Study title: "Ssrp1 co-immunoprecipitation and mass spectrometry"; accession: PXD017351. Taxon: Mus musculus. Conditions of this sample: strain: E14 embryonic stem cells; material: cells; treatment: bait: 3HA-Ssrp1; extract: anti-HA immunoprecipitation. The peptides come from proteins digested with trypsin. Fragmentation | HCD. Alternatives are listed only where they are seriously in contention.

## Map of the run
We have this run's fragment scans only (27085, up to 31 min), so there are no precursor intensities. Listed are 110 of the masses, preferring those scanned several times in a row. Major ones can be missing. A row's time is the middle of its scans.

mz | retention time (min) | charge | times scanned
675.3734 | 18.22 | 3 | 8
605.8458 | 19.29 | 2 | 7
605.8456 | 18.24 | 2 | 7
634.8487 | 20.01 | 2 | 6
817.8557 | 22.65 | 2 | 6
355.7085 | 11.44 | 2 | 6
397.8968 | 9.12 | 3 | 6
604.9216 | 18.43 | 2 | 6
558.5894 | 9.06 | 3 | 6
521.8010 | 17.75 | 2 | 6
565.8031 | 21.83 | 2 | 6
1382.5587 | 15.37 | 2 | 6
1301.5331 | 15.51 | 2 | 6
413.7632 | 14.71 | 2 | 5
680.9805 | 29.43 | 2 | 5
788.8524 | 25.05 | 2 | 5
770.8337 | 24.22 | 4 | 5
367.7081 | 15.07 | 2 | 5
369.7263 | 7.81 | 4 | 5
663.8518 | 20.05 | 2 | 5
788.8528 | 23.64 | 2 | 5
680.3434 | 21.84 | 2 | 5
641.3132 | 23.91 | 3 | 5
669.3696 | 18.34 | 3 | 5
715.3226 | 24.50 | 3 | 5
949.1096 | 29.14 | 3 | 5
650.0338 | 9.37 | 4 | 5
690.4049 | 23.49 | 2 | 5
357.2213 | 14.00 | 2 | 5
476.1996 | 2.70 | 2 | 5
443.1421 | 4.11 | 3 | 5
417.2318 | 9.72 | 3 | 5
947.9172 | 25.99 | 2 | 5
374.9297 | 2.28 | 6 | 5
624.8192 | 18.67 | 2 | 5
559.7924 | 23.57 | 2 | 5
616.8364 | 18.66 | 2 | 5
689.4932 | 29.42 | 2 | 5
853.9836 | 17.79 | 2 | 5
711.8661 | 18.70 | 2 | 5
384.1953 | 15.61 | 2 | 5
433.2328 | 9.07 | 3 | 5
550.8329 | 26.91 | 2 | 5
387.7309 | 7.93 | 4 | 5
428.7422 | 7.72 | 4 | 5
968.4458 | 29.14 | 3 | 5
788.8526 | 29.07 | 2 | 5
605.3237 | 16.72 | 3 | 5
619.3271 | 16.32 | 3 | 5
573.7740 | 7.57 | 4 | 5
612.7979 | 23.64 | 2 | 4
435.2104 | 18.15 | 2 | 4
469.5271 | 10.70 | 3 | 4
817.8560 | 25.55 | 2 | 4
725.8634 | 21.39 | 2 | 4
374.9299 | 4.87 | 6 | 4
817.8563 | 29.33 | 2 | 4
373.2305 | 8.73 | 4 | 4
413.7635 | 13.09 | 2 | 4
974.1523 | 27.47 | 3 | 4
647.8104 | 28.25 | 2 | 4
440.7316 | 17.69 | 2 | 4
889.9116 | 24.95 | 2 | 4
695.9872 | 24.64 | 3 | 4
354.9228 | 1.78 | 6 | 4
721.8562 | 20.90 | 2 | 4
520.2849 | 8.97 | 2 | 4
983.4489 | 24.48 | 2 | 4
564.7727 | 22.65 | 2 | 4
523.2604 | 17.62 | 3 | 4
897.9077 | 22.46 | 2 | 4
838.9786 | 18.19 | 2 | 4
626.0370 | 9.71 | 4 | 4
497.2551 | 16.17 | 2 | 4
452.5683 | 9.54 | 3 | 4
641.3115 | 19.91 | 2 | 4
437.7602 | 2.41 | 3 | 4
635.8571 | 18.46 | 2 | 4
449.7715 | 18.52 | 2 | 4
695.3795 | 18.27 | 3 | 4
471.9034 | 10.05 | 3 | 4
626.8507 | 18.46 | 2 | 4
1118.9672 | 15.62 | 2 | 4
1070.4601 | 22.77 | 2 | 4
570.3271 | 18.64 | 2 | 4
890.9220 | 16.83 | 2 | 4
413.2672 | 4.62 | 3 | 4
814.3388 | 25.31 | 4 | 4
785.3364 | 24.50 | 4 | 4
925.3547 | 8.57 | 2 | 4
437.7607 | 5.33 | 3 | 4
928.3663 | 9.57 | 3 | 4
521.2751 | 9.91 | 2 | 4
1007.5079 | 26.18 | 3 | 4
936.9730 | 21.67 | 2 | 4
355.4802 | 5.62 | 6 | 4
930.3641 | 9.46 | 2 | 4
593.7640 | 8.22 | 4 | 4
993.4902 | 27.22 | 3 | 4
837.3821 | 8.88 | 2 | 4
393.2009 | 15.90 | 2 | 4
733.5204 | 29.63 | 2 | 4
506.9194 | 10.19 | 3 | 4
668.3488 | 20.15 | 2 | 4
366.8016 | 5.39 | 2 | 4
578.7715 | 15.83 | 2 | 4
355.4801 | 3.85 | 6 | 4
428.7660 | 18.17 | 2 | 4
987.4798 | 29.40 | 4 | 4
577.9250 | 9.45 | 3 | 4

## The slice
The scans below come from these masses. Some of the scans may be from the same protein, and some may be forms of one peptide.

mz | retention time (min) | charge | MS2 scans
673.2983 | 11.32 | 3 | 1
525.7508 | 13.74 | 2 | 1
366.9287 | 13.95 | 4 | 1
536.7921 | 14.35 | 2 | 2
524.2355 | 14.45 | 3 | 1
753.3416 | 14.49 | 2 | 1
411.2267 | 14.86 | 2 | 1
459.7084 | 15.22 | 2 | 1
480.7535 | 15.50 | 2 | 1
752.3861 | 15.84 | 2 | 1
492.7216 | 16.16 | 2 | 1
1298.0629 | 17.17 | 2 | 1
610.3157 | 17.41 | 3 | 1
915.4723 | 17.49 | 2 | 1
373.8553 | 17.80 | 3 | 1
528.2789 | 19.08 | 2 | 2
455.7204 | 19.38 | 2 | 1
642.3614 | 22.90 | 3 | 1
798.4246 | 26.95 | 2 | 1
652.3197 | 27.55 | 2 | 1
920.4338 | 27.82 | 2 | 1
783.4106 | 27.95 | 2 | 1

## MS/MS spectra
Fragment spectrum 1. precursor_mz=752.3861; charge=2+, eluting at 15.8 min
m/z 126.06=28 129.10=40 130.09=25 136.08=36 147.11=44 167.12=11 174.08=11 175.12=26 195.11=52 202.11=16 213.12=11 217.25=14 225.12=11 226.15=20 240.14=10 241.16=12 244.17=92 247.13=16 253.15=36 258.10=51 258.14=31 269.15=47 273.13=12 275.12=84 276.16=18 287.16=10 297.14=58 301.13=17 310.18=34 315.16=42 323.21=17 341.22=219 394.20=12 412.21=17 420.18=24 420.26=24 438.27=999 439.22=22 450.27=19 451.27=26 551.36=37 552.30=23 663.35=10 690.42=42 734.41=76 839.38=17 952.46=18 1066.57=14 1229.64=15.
Best match: HHYTQTAILYEK [high, 99%]
Peak annotations:
y1: 147.11
y2: 276.16
y3: 439.22
y4: 552.30
y9: 1066.57
y10: 1229.64
b2: 275.12
b7: 839.38
b8: 952.46
y1-H2O: 129.10
y1-NH3: 130.09
y2-H2O: 258.14
b3-H2O: 420.18
a2: 247.13
Y immonium: 136.08

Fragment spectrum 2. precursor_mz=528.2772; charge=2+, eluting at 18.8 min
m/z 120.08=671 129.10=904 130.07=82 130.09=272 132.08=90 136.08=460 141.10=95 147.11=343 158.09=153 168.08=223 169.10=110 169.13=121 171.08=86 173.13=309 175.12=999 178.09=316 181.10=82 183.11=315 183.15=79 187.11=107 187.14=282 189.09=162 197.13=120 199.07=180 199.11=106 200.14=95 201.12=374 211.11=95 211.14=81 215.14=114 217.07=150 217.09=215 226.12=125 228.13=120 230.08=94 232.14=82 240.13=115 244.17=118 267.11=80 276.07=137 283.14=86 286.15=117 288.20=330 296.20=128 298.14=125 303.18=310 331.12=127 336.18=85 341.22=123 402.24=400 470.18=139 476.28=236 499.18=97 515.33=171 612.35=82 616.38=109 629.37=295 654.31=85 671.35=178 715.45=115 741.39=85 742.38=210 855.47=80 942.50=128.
Best match: [-17.0265]-QVSENLVQR [high, 99%]
Peak annotations:
y1: 175.12
y2: 303.18
y3: 402.24
y4: 515.33
y5: 629.37
b2: 211.11
b3: 298.14
b6: 654.31
y1-NH3: 158.09
y2-NH3: 286.15
y5-NH3: 612.35
y6-NH3: 741.39
a2: 183.11
int(SEN): 331.12
int(LVQ): 341.22

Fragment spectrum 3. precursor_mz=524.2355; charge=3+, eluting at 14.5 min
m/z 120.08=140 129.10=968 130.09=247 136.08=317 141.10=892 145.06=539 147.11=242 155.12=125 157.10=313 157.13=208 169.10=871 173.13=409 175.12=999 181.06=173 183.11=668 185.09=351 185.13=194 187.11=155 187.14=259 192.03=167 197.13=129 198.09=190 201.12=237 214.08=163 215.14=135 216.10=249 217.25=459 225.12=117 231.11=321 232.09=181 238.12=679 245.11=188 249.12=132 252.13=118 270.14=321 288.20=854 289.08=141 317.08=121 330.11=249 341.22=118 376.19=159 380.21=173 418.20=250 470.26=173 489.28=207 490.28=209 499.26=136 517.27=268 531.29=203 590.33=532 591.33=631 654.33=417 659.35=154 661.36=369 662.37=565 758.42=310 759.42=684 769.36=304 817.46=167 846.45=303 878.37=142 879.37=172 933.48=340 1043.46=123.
Best match: SGSQPAC[+58.0055]LDHVQDR [fairly high, 90%]
Peak annotations:
y1: 175.12
y3: 418.20
y4: 517.27
y5: 654.33
y6: 769.36
y8: 1043.46
b2: 145.06
b3: 232.09
y4-H2O: 499.26
b3-H2O: 214.08

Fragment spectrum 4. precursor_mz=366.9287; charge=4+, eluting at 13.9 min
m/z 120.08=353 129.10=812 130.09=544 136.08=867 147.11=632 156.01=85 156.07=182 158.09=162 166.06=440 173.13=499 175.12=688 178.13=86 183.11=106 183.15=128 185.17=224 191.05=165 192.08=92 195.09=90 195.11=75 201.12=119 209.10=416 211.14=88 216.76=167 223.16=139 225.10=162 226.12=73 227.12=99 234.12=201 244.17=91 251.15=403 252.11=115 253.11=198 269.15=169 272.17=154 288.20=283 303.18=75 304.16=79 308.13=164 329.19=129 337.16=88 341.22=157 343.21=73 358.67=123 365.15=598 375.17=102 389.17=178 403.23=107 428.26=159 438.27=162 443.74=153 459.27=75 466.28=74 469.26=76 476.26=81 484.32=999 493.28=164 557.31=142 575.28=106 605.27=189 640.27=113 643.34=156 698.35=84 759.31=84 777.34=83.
Best match: AHQSESHLPIGC[+58.0055]K [fairly high, 90%]
Peak annotations:
y1: 147.11
y2: 308.13
y3: 365.15
y5: 575.28
b2: 209.10
b3: 337.16
b6: 640.27
b7: 777.34
b7++: 389.17
y1-H2O: 129.10
y1-NH3: 130.09
b7-H2O: 759.31

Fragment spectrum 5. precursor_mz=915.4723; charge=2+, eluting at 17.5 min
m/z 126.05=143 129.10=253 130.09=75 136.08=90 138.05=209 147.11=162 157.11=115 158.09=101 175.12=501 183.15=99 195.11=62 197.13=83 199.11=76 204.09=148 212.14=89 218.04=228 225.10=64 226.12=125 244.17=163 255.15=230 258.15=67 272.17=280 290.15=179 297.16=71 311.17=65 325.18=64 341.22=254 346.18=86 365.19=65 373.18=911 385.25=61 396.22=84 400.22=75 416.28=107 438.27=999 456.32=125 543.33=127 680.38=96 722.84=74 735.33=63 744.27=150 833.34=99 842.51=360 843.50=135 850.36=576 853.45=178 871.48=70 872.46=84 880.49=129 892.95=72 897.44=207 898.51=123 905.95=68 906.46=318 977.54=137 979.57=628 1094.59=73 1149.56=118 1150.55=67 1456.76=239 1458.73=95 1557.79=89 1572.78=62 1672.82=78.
Best match: RTDAYQDVSIHGTLPR with an M+1 precursor [high, 99%]
Peak annotations:
y1: 175.12
y2: 272.17
y3: 385.25
y5: 543.33
y6: 680.38
y8: 880.49
y9: 979.57
y10: 1094.59
y13: 1456.76
y15: 1672.82
b2: 258.15
b3: 373.18
b6: 735.33
b7: 850.36
b10: 1149.56
b13++: 722.84
b14: 1557.79
y1-H2O: 157.11
y1-NH3: 158.09
y2-NH3: 255.15
b7-NH3: 833.34
parent-H2O++: 905.95
parent-NH3++: 906.46
Y immonium: 136.08

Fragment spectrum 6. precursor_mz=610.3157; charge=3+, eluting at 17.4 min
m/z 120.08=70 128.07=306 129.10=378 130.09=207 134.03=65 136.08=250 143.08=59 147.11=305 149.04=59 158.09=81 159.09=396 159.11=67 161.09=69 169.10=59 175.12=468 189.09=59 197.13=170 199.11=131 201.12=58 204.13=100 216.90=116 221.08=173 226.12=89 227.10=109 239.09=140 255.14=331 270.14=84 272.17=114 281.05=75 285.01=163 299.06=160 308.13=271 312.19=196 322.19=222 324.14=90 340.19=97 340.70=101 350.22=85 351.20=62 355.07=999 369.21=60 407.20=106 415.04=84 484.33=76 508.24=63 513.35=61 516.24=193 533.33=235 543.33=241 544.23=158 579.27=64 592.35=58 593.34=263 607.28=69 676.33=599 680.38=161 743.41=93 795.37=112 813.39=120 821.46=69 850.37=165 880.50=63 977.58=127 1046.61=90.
Best match: RTDAYQDVSIHGTLPR [fairly high, 90%]
Peak annotations:
y1: 175.12
y2: 272.17
y5: 543.33
y6: 680.38
y6++: 340.70
y8: 880.50
b5: 607.28
b7: 850.37
y1-NH3: 158.09
y2-NH3: 255.14
Y immonium: 136.08

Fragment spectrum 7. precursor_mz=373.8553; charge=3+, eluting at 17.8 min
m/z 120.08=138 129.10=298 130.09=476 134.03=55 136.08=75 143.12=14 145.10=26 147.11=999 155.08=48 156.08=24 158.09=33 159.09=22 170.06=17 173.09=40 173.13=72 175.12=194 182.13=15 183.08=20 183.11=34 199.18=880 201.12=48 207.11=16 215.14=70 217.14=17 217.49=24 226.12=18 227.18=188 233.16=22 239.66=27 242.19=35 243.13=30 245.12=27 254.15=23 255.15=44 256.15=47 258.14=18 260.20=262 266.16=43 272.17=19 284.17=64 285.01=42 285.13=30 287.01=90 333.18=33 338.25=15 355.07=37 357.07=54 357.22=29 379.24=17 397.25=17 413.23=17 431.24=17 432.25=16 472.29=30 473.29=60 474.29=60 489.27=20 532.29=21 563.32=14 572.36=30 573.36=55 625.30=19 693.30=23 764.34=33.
Best match: LLEAC[+58.0055]TFHK [fairly high, 90%]
Peak annotations:
y1: 147.11
y2: 284.17
y3: 431.24
y4: 532.29
y5: 693.30
y6: 764.34
b2: 227.18
y1-H2O: 129.10
y1-NH3: 130.09
y2-H2O: 266.16
y3-H2O: 413.23
a2: 199.18
int(LE-CO): 215.14
int(LE): 243.13
int(FH): 285.13
F immonium: 120.08

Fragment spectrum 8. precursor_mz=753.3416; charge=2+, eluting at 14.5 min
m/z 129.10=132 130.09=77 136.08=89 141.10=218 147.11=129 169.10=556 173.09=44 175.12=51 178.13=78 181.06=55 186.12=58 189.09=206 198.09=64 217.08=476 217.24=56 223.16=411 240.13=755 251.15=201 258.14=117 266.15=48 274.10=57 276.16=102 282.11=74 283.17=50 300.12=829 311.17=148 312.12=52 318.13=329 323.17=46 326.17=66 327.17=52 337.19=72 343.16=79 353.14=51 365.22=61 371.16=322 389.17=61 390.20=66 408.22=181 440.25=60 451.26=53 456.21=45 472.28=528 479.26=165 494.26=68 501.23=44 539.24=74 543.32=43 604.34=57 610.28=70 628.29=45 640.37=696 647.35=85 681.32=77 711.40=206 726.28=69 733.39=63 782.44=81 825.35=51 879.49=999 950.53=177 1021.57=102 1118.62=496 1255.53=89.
Best match: HIDC[+58.0055]AQVYQNEK [fairly high, 90%]
Peak annotations:
y1: 147.11
y2: 276.16
y3: 390.20
y5: 681.32
y10: 1255.53
b2: 251.15
b6: 726.28
b7: 825.35
y1-H2O: 129.10
y1-NH3: 130.09
y2-H2O: 258.14
y4-NH3: 501.23
a2: 223.16
Y immonium: 136.08
Looks chimeric with: SETAPAAPAAPAPVEK (2+, m/z 753.90): b2 217.08, b3 318.13, y4 472.28, y5 543.32, y6 640.37, y7 711.40, y8 782.44, y9 879.49, y10 950.53, y11 1021.57, y12 1118.62

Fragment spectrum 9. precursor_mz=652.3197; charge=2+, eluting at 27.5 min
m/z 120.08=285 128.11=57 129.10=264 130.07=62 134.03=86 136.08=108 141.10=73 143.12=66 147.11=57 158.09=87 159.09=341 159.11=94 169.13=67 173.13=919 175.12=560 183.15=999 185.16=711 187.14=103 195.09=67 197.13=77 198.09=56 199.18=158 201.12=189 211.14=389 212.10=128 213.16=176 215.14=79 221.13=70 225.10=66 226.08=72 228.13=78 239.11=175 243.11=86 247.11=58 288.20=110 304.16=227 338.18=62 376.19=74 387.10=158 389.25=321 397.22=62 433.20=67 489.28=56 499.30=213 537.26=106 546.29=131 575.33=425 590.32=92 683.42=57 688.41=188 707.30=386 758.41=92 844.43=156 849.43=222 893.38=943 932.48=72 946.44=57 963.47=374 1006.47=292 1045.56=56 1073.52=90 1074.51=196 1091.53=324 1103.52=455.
Best match: TVPLWC[+58.0055]LEER [fairly high, 90%]
Peak annotations:
y1: 175.12
y2: 304.16
y3: 433.20
y4: 546.29
y5: 707.30
y6: 893.38
y7: 1006.47
y8: 1103.52
b2: 201.12
y1-NH3: 158.09
a2: 173.13
int(PLW): 397.22
W immonium: 159.09

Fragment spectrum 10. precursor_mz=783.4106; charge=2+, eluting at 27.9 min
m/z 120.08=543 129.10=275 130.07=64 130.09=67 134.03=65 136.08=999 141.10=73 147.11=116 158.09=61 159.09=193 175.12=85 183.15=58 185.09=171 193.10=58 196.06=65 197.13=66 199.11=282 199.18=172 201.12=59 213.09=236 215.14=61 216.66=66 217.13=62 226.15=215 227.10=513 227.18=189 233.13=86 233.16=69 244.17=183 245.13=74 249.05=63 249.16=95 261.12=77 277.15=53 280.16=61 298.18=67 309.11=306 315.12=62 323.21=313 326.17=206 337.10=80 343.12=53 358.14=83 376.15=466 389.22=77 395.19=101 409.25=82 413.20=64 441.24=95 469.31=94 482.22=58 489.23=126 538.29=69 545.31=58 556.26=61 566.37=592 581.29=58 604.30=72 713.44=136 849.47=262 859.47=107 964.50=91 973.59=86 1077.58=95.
Best match: DPYLLDPTLEYVK [high, 99%]
Peak annotations:
y1: 147.11
y4: 538.29
y7: 849.47
y8: 964.50
y9: 1077.58
b2: 213.09
b3: 376.15
b4: 489.23
y1-H2O: 129.10
y1-NH3: 130.09
b3-H2O: 358.14
a2: 185.09
int(LDP): 326.17
int(PTLE): 441.24
int(PTLEY): 604.30
Y immonium: 136.08

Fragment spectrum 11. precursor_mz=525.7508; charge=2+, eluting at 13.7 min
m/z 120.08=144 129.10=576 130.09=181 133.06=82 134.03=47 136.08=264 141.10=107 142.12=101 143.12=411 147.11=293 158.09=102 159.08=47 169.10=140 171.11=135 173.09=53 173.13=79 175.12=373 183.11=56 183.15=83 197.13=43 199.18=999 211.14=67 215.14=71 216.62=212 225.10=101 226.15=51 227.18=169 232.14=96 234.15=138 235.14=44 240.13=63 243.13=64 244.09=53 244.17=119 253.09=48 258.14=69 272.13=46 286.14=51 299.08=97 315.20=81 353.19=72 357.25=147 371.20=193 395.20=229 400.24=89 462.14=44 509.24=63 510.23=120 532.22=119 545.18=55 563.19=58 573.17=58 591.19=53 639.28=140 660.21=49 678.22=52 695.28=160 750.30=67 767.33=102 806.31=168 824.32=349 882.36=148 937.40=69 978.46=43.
Best match: LIEYC[+58.0055]HSK [fairly high, 90%]
Peak annotations:
y1: 147.11
y2: 234.15
y3: 371.20
y4: 532.22
y5: 695.28
y6: 824.32
y7: 937.40
b2: 227.18
y1-H2O: 129.10
y1-NH3: 130.09
y3-H2O: 353.19
y6-H2O: 806.31
a2: 199.18
int(YC[+58.0055]H): 462.14
int(EYC[+58.0055]H): 591.19
Y immonium: 136.08

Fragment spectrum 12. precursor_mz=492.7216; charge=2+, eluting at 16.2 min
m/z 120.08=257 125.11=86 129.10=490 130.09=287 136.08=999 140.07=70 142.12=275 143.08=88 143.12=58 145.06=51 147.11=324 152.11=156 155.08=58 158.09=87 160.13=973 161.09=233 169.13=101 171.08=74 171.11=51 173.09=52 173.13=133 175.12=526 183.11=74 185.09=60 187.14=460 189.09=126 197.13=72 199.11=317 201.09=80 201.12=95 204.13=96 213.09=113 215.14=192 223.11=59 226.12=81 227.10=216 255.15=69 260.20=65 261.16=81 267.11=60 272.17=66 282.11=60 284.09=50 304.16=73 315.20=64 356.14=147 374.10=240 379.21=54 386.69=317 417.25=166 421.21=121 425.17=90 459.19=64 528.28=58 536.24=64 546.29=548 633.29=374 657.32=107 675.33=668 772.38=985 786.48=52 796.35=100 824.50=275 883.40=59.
Best match: TSYPDC[+58.0055]IK [fairly high, 90%]
Peak annotations:
y1: 147.11
y2: 260.20
y3: 421.21
y4: 536.24
y5: 633.29
y6: 796.35
b2: 189.09
y1-H2O: 129.10
y1-NH3: 130.09
b2-H2O: 171.08
a2: 161.09
int(PDC[+58.0055]): 374.10
Y immonium: 136.08

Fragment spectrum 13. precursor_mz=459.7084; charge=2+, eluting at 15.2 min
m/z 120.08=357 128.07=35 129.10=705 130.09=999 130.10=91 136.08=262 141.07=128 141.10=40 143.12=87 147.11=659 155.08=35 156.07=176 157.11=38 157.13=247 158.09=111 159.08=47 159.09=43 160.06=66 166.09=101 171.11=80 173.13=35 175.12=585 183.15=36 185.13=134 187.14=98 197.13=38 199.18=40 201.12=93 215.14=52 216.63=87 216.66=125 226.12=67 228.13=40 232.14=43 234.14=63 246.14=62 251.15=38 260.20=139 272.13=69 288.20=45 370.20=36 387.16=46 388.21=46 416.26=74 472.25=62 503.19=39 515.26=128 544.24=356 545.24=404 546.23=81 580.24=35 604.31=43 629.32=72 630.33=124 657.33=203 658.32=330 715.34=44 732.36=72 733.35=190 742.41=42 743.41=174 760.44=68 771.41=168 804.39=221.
Best match: no confident match

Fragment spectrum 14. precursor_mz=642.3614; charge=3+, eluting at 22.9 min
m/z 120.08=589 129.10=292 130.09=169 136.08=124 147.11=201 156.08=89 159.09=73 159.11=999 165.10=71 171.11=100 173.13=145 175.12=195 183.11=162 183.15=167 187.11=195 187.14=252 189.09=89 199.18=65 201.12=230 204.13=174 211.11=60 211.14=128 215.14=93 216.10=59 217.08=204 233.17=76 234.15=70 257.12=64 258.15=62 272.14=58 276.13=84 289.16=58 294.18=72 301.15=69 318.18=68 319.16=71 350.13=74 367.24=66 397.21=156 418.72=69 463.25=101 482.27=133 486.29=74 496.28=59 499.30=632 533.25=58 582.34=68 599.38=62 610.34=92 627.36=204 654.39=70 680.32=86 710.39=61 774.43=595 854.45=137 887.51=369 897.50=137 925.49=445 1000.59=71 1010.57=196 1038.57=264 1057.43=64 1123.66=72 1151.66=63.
Best match: RPISQQSGAIIFQPINR [high, 99%]
Peak annotations:
y1: 175.12
y2: 289.16
y4: 499.30
y5: 627.36
y6: 774.43
y7: 887.51
y8: 1000.59
b3: 367.24
b5: 582.34
b6: 710.39
b8: 854.45
b9: 925.49
b9++: 463.25
b10: 1038.57
b11: 1151.66
y2-NH3: 272.14
y4-NH3: 482.27
y5-NH3: 610.34
b8-H2O++: 418.72
a9: 897.50
a10: 1010.57
a11: 1123.66
int(IS-CO): 173.13
int(IS-H2O): 183.11
int(PI-CO): 183.15
int(IS): 201.12
int(PI): 211.14
int(SQ): 216.10
int(QQ): 257.12
F immonium: 120.08

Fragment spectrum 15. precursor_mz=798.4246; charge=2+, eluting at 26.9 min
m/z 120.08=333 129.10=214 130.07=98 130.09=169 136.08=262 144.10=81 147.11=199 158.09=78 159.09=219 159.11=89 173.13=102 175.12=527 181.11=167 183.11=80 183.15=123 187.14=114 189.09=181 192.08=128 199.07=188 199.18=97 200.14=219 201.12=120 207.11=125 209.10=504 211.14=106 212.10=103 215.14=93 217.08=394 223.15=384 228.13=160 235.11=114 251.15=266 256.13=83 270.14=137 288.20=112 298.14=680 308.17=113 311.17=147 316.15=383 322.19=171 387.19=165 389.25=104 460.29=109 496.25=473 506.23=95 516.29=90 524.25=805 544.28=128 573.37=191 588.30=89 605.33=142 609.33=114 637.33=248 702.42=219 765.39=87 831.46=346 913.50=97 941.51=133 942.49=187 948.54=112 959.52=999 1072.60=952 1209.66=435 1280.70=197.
Best match: DTVAHIQEELATLR [high, 99%]
Peak annotations:
y1: 175.12
y2: 288.20
y3: 389.25
y4: 460.29
y5: 573.37
y6: 702.42
y7: 831.46
y8: 959.52
y9: 1072.60
y10: 1209.66
y10++: 605.33
y11: 1280.70
b2: 217.08
b3: 316.15
b4: 387.19
b5: 524.25
b6: 637.33
b7: 765.39
y1-NH3: 158.09
y8-H2O: 941.51
y8-NH3: 942.49
b2-H2O: 199.07
b3-H2O: 298.14
b5-H2O: 506.23
a2: 189.09
a5: 496.25
a6: 609.33
int(TV-CO): 173.13
int(AH-CO): 181.11
int(TV-H2O): 183.11
int(TL-CO): 187.14
int(TV): 201.12
int(AH): 209.10
int(TL): 215.14
int(HI-CO): 223.15
int(HI): 251.15
int(VAH): 308.17
int(AHI): 322.19

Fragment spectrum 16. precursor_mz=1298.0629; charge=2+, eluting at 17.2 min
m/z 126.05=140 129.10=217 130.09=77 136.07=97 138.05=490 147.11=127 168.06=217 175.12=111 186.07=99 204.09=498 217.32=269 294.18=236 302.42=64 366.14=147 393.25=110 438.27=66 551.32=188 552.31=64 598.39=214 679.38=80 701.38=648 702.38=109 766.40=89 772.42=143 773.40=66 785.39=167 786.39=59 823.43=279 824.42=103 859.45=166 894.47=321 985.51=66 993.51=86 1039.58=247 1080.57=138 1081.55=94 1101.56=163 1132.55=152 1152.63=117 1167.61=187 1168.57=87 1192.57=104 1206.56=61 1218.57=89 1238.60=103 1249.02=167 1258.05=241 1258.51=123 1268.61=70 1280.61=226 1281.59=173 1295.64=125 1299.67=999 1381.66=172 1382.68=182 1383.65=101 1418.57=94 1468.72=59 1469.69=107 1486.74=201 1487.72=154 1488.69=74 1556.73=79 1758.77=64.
Best match: YSQDDNDGGSSSSGASSVAGSQGTVFK [high, 99%]
Peak annotations:
y1: 147.11
y2: 294.18
y3: 393.25
y5: 551.32
y6: 679.38
y7: 766.40
y8: 823.43
y9: 894.47
y11: 1080.57
y12: 1167.61
y14: 1295.64
y15: 1382.68
y17: 1556.73
y1-H2O: 129.10
y1-NH3: 130.09
Y immonium: 136.07

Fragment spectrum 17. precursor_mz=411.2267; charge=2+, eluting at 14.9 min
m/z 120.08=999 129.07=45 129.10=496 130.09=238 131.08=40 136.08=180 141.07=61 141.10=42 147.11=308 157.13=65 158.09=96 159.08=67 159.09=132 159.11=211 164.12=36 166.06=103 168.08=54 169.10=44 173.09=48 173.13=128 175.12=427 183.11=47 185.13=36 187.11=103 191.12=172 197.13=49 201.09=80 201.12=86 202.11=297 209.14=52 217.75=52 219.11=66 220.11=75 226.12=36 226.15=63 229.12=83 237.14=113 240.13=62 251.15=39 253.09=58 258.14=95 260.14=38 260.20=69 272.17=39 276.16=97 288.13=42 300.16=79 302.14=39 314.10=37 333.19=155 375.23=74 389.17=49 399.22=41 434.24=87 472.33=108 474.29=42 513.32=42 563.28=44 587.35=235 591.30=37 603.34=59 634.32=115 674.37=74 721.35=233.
Best match: FAEVVEK [fairly high, 90%]
Peak annotations:
y1: 147.11
y2: 276.16
y3: 375.23
y4: 474.29
y5: 603.34
y6: 674.37
b2: 219.11
y1-H2O: 129.10
y1-NH3: 130.09
y2-H2O: 258.14
a2: 191.12
int(AEV): 300.16
F immonium: 120.08

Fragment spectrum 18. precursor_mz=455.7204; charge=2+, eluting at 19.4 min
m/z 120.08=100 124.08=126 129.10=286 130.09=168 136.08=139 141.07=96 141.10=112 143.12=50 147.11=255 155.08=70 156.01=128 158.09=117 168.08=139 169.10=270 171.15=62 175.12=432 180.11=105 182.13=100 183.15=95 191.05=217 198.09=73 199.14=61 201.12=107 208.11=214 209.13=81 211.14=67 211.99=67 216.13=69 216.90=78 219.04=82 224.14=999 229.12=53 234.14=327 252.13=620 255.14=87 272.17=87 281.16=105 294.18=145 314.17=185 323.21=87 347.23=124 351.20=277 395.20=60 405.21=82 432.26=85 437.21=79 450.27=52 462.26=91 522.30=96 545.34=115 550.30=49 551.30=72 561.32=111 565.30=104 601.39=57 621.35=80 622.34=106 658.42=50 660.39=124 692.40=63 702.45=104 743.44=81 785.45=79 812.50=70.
Best match: GC[+58.0055]AVVEFK [fairly high, 90%]
Peak annotations:
y1: 147.11
y2: 294.18
y4: 522.30
y6: 692.40
b2: 219.04
y1-H2O: 129.10
y1-NH3: 130.09
y3-H2O: 405.21
a2: 191.05
F immonium: 120.08

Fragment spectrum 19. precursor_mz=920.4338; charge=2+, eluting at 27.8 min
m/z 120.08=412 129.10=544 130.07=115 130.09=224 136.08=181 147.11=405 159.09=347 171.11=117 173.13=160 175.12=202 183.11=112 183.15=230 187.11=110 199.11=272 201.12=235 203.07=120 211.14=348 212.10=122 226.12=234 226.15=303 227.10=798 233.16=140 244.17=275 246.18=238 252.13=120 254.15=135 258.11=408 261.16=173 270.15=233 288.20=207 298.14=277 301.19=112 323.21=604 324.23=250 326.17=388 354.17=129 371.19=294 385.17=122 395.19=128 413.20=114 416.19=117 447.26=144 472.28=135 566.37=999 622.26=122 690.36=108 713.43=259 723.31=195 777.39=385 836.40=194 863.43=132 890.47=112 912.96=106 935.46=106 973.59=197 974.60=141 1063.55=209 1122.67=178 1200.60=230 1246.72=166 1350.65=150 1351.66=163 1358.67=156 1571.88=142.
Best match: DSLSSPGNFVLTC[+58.0055]QWK [fairly high, 90%]
Peak annotations:
y1: 147.11
y4: 622.26
y5: 723.31
y6: 836.40
y7: 935.46
y11: 1350.65
b2: 203.07
y1-H2O: 129.10
y1-NH3: 130.09
b3-H2O: 298.14
b4-H2O: 385.17
b12-H2O: 1200.60
F immonium: 120.08
W immonium: 159.09
y11 M+1: 1351.66

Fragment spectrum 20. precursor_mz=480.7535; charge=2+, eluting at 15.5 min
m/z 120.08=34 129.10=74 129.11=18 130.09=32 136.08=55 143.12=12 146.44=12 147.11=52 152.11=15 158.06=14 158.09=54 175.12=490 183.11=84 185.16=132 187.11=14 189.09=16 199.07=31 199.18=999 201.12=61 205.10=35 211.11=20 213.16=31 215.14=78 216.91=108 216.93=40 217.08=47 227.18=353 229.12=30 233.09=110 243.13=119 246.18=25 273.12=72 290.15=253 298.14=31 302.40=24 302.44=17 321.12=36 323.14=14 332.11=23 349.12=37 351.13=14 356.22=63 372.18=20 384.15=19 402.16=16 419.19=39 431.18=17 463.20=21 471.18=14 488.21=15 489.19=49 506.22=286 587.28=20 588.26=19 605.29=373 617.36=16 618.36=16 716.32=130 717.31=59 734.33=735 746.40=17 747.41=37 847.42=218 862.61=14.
Best match: ILEVSEDR [high, 99%]
Peak annotations:
y1: 175.12
y2: 290.15
y3: 419.19
y4: 506.22
y5: 605.29
y6: 734.33
y7: 847.42
b2: 227.18
b3: 356.22
y1-NH3: 158.09
y2-NH3: 273.12
y3-NH3: 402.16
y4-H2O: 488.21
y4-NH3: 489.19
y5-H2O: 587.28
y5-NH3: 588.26
y6-H2O: 716.32
a2: 199.18
int(VS): 187.11
int(SE-CO): 189.09
int(SE-H2O): 199.07
int(EV-CO): 201.12
int(EV-H2O): 211.11
int(LE-CO): 215.14
int(SE): 217.08
int(EV): 229.12
int(LE): 243.13
int(SED): 332.11
R immonium: 129.11

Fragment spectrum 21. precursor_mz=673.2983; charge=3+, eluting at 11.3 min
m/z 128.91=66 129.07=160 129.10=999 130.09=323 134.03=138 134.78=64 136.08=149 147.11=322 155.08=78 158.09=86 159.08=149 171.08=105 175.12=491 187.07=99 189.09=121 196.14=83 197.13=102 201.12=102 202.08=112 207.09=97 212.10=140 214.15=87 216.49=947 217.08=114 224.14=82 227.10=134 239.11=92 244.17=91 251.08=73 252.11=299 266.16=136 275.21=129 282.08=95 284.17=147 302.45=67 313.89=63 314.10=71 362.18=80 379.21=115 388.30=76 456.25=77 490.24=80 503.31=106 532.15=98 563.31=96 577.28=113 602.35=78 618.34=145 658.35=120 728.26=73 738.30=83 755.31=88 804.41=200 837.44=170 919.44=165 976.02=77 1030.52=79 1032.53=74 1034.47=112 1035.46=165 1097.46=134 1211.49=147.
Best match: QLHQSC[+58.0055]QTDDGEDDLKK [fairly high, 90%]
Peak annotations:
y1: 147.11
y2: 275.21
y3: 388.30
y4: 503.31
y5: 618.34
y7: 804.41
y8: 919.44
y9: 1034.47
b3: 379.21
b6: 755.31
y1-H2O: 129.10
y1-NH3: 130.09
b2-H2O: 224.14
b3-NH3: 362.18
b4-NH3: 490.24
b5-NH3: 577.28
b6-NH3: 738.30
a2: 214.15

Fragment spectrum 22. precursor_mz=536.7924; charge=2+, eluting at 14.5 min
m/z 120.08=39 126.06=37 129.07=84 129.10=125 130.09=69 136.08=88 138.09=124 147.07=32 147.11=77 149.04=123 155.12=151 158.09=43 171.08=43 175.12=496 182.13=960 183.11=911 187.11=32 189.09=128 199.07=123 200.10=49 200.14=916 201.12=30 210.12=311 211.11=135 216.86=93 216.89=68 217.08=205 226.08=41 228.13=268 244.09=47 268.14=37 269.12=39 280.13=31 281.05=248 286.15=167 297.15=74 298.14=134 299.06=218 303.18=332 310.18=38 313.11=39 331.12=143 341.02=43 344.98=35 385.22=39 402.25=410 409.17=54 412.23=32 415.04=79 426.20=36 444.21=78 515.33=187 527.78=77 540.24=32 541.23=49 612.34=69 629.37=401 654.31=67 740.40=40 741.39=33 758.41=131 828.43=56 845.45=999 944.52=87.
Compared with scan 2, the neutral mass is about 17.03 Da heavier. Shared peaks include that scan's y1, y2, y3, y4 and y5. Shifted by that mass: that scan's b2 to 228.13.
Best match: QVSENLVQR [high, 99%]
Peak annotations:
y1: 175.12
y2: 303.18
y3: 402.25
y4: 515.33
y5: 629.37
y6: 758.41
y7: 845.45
y8: 944.52
b2: 228.13
b4: 444.21
y1-NH3: 158.09
y2-NH3: 286.15
y3-NH3: 385.22
y5-NH3: 612.34
y6-H2O: 740.40
y6-NH3: 741.39
y7-NH3: 828.43
b2-H2O: 210.12
b2-NH3: 211.11
b3-H2O: 297.15
b3-NH3: 298.14
b4-H2O: 426.20
b5-H2O: 540.24
b5-NH3: 541.23
b6-NH3: 654.31
a2: 200.14
parent-H2O++: 527.78
int(VS): 187.11
int(SE-CO): 189.09
int(SE-H2O): 199.07
int(SE): 217.08
int(EN-H2O): 226.08
int(EN): 244.09
int(SEN-H2O): 313.11
int(SEN): 331.12

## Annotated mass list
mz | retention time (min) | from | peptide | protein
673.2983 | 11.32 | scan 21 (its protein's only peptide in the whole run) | QLHQSC[+58.0055]QTDDGEDDLKK | Cops2 (rests on one peptide)
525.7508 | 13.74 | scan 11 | LIEYC[+58.0055]HSK | Akr1b1
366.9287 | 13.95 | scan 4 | AHQSESHLPIGC[+58.0055]K | Bcar3
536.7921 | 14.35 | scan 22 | QVSENLVQR | Bcar3
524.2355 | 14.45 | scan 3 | SGSQPAC[+58.0055]LDHVQDR | Bcar3
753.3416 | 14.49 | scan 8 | HIDC[+58.0055]AQVYQNEK | Akr1b1
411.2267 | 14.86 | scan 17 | FAEVVEK | Nom1
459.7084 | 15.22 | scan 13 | unknown | -
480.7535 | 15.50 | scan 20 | ILEVSEDR | Bcar3
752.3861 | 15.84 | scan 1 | HHYTQTAILYEK | Bcar3
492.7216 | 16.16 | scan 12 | TSYPDC[+58.0055]IK | Tf
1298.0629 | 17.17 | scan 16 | YSQDDNDGGSSSSGASSVAGSQGTVFK | Sun2
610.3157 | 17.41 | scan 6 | RTDAYQDVSIHGTLPR | Bcar3
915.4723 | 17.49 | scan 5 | RTDAYQDVSIHGTLPR with an M+1 precursor | Bcar3
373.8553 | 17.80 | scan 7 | LLEAC[+58.0055]TFHK | Tf
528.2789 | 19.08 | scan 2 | [-17.0265]-QVSENLVQR | Bcar3
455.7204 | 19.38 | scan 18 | GC[+58.0055]AVVEFK | Hnrnpm
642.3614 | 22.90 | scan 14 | RPISQQSGAIIFQPINR | Bcar3
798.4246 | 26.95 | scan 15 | DTVAHIQEELATLR | Sun2
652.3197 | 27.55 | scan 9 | TVPLWC[+58.0055]LEER | Bcar3
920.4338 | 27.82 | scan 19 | DSLSSPGNFVLTC[+58.0055]QWK | Bcar3
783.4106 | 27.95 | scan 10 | DPYLLDPTLEYVK | Bcar3

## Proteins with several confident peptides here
- Scans 1, 2, 3, 4, 5, 6, 9, 10, 14, 19, 20 and 22: 10 peptides of Breast cancer anti-estrogen resistance protein 3 homolog (Bcar3, Q9QZK2). These scans cover residues 38-53, 101-113, 156-164, 172-187, 233-259, 310-323, 330-342, 561-568 and 666-677 of its 820 residues.
- Scans 7 and 12: 2 peptides of Serotransferrin (Tf, Q921I1). These scans cover residues 62-69 and 688-696 of its 697 residues.
- Scans 8 and 11: 2 peptides of Aldo-keto reductase family 1 member B1 (Akr1b1, P45376). These scans cover residues 42-53 and 196-203 of its 316 residues.
- Scans 15 and 16: 2 peptides of SUN domain-containing protein 2 (Sun2, Q8BJS4). These scans cover residues 11-37 and 364-377 of its 731 residues.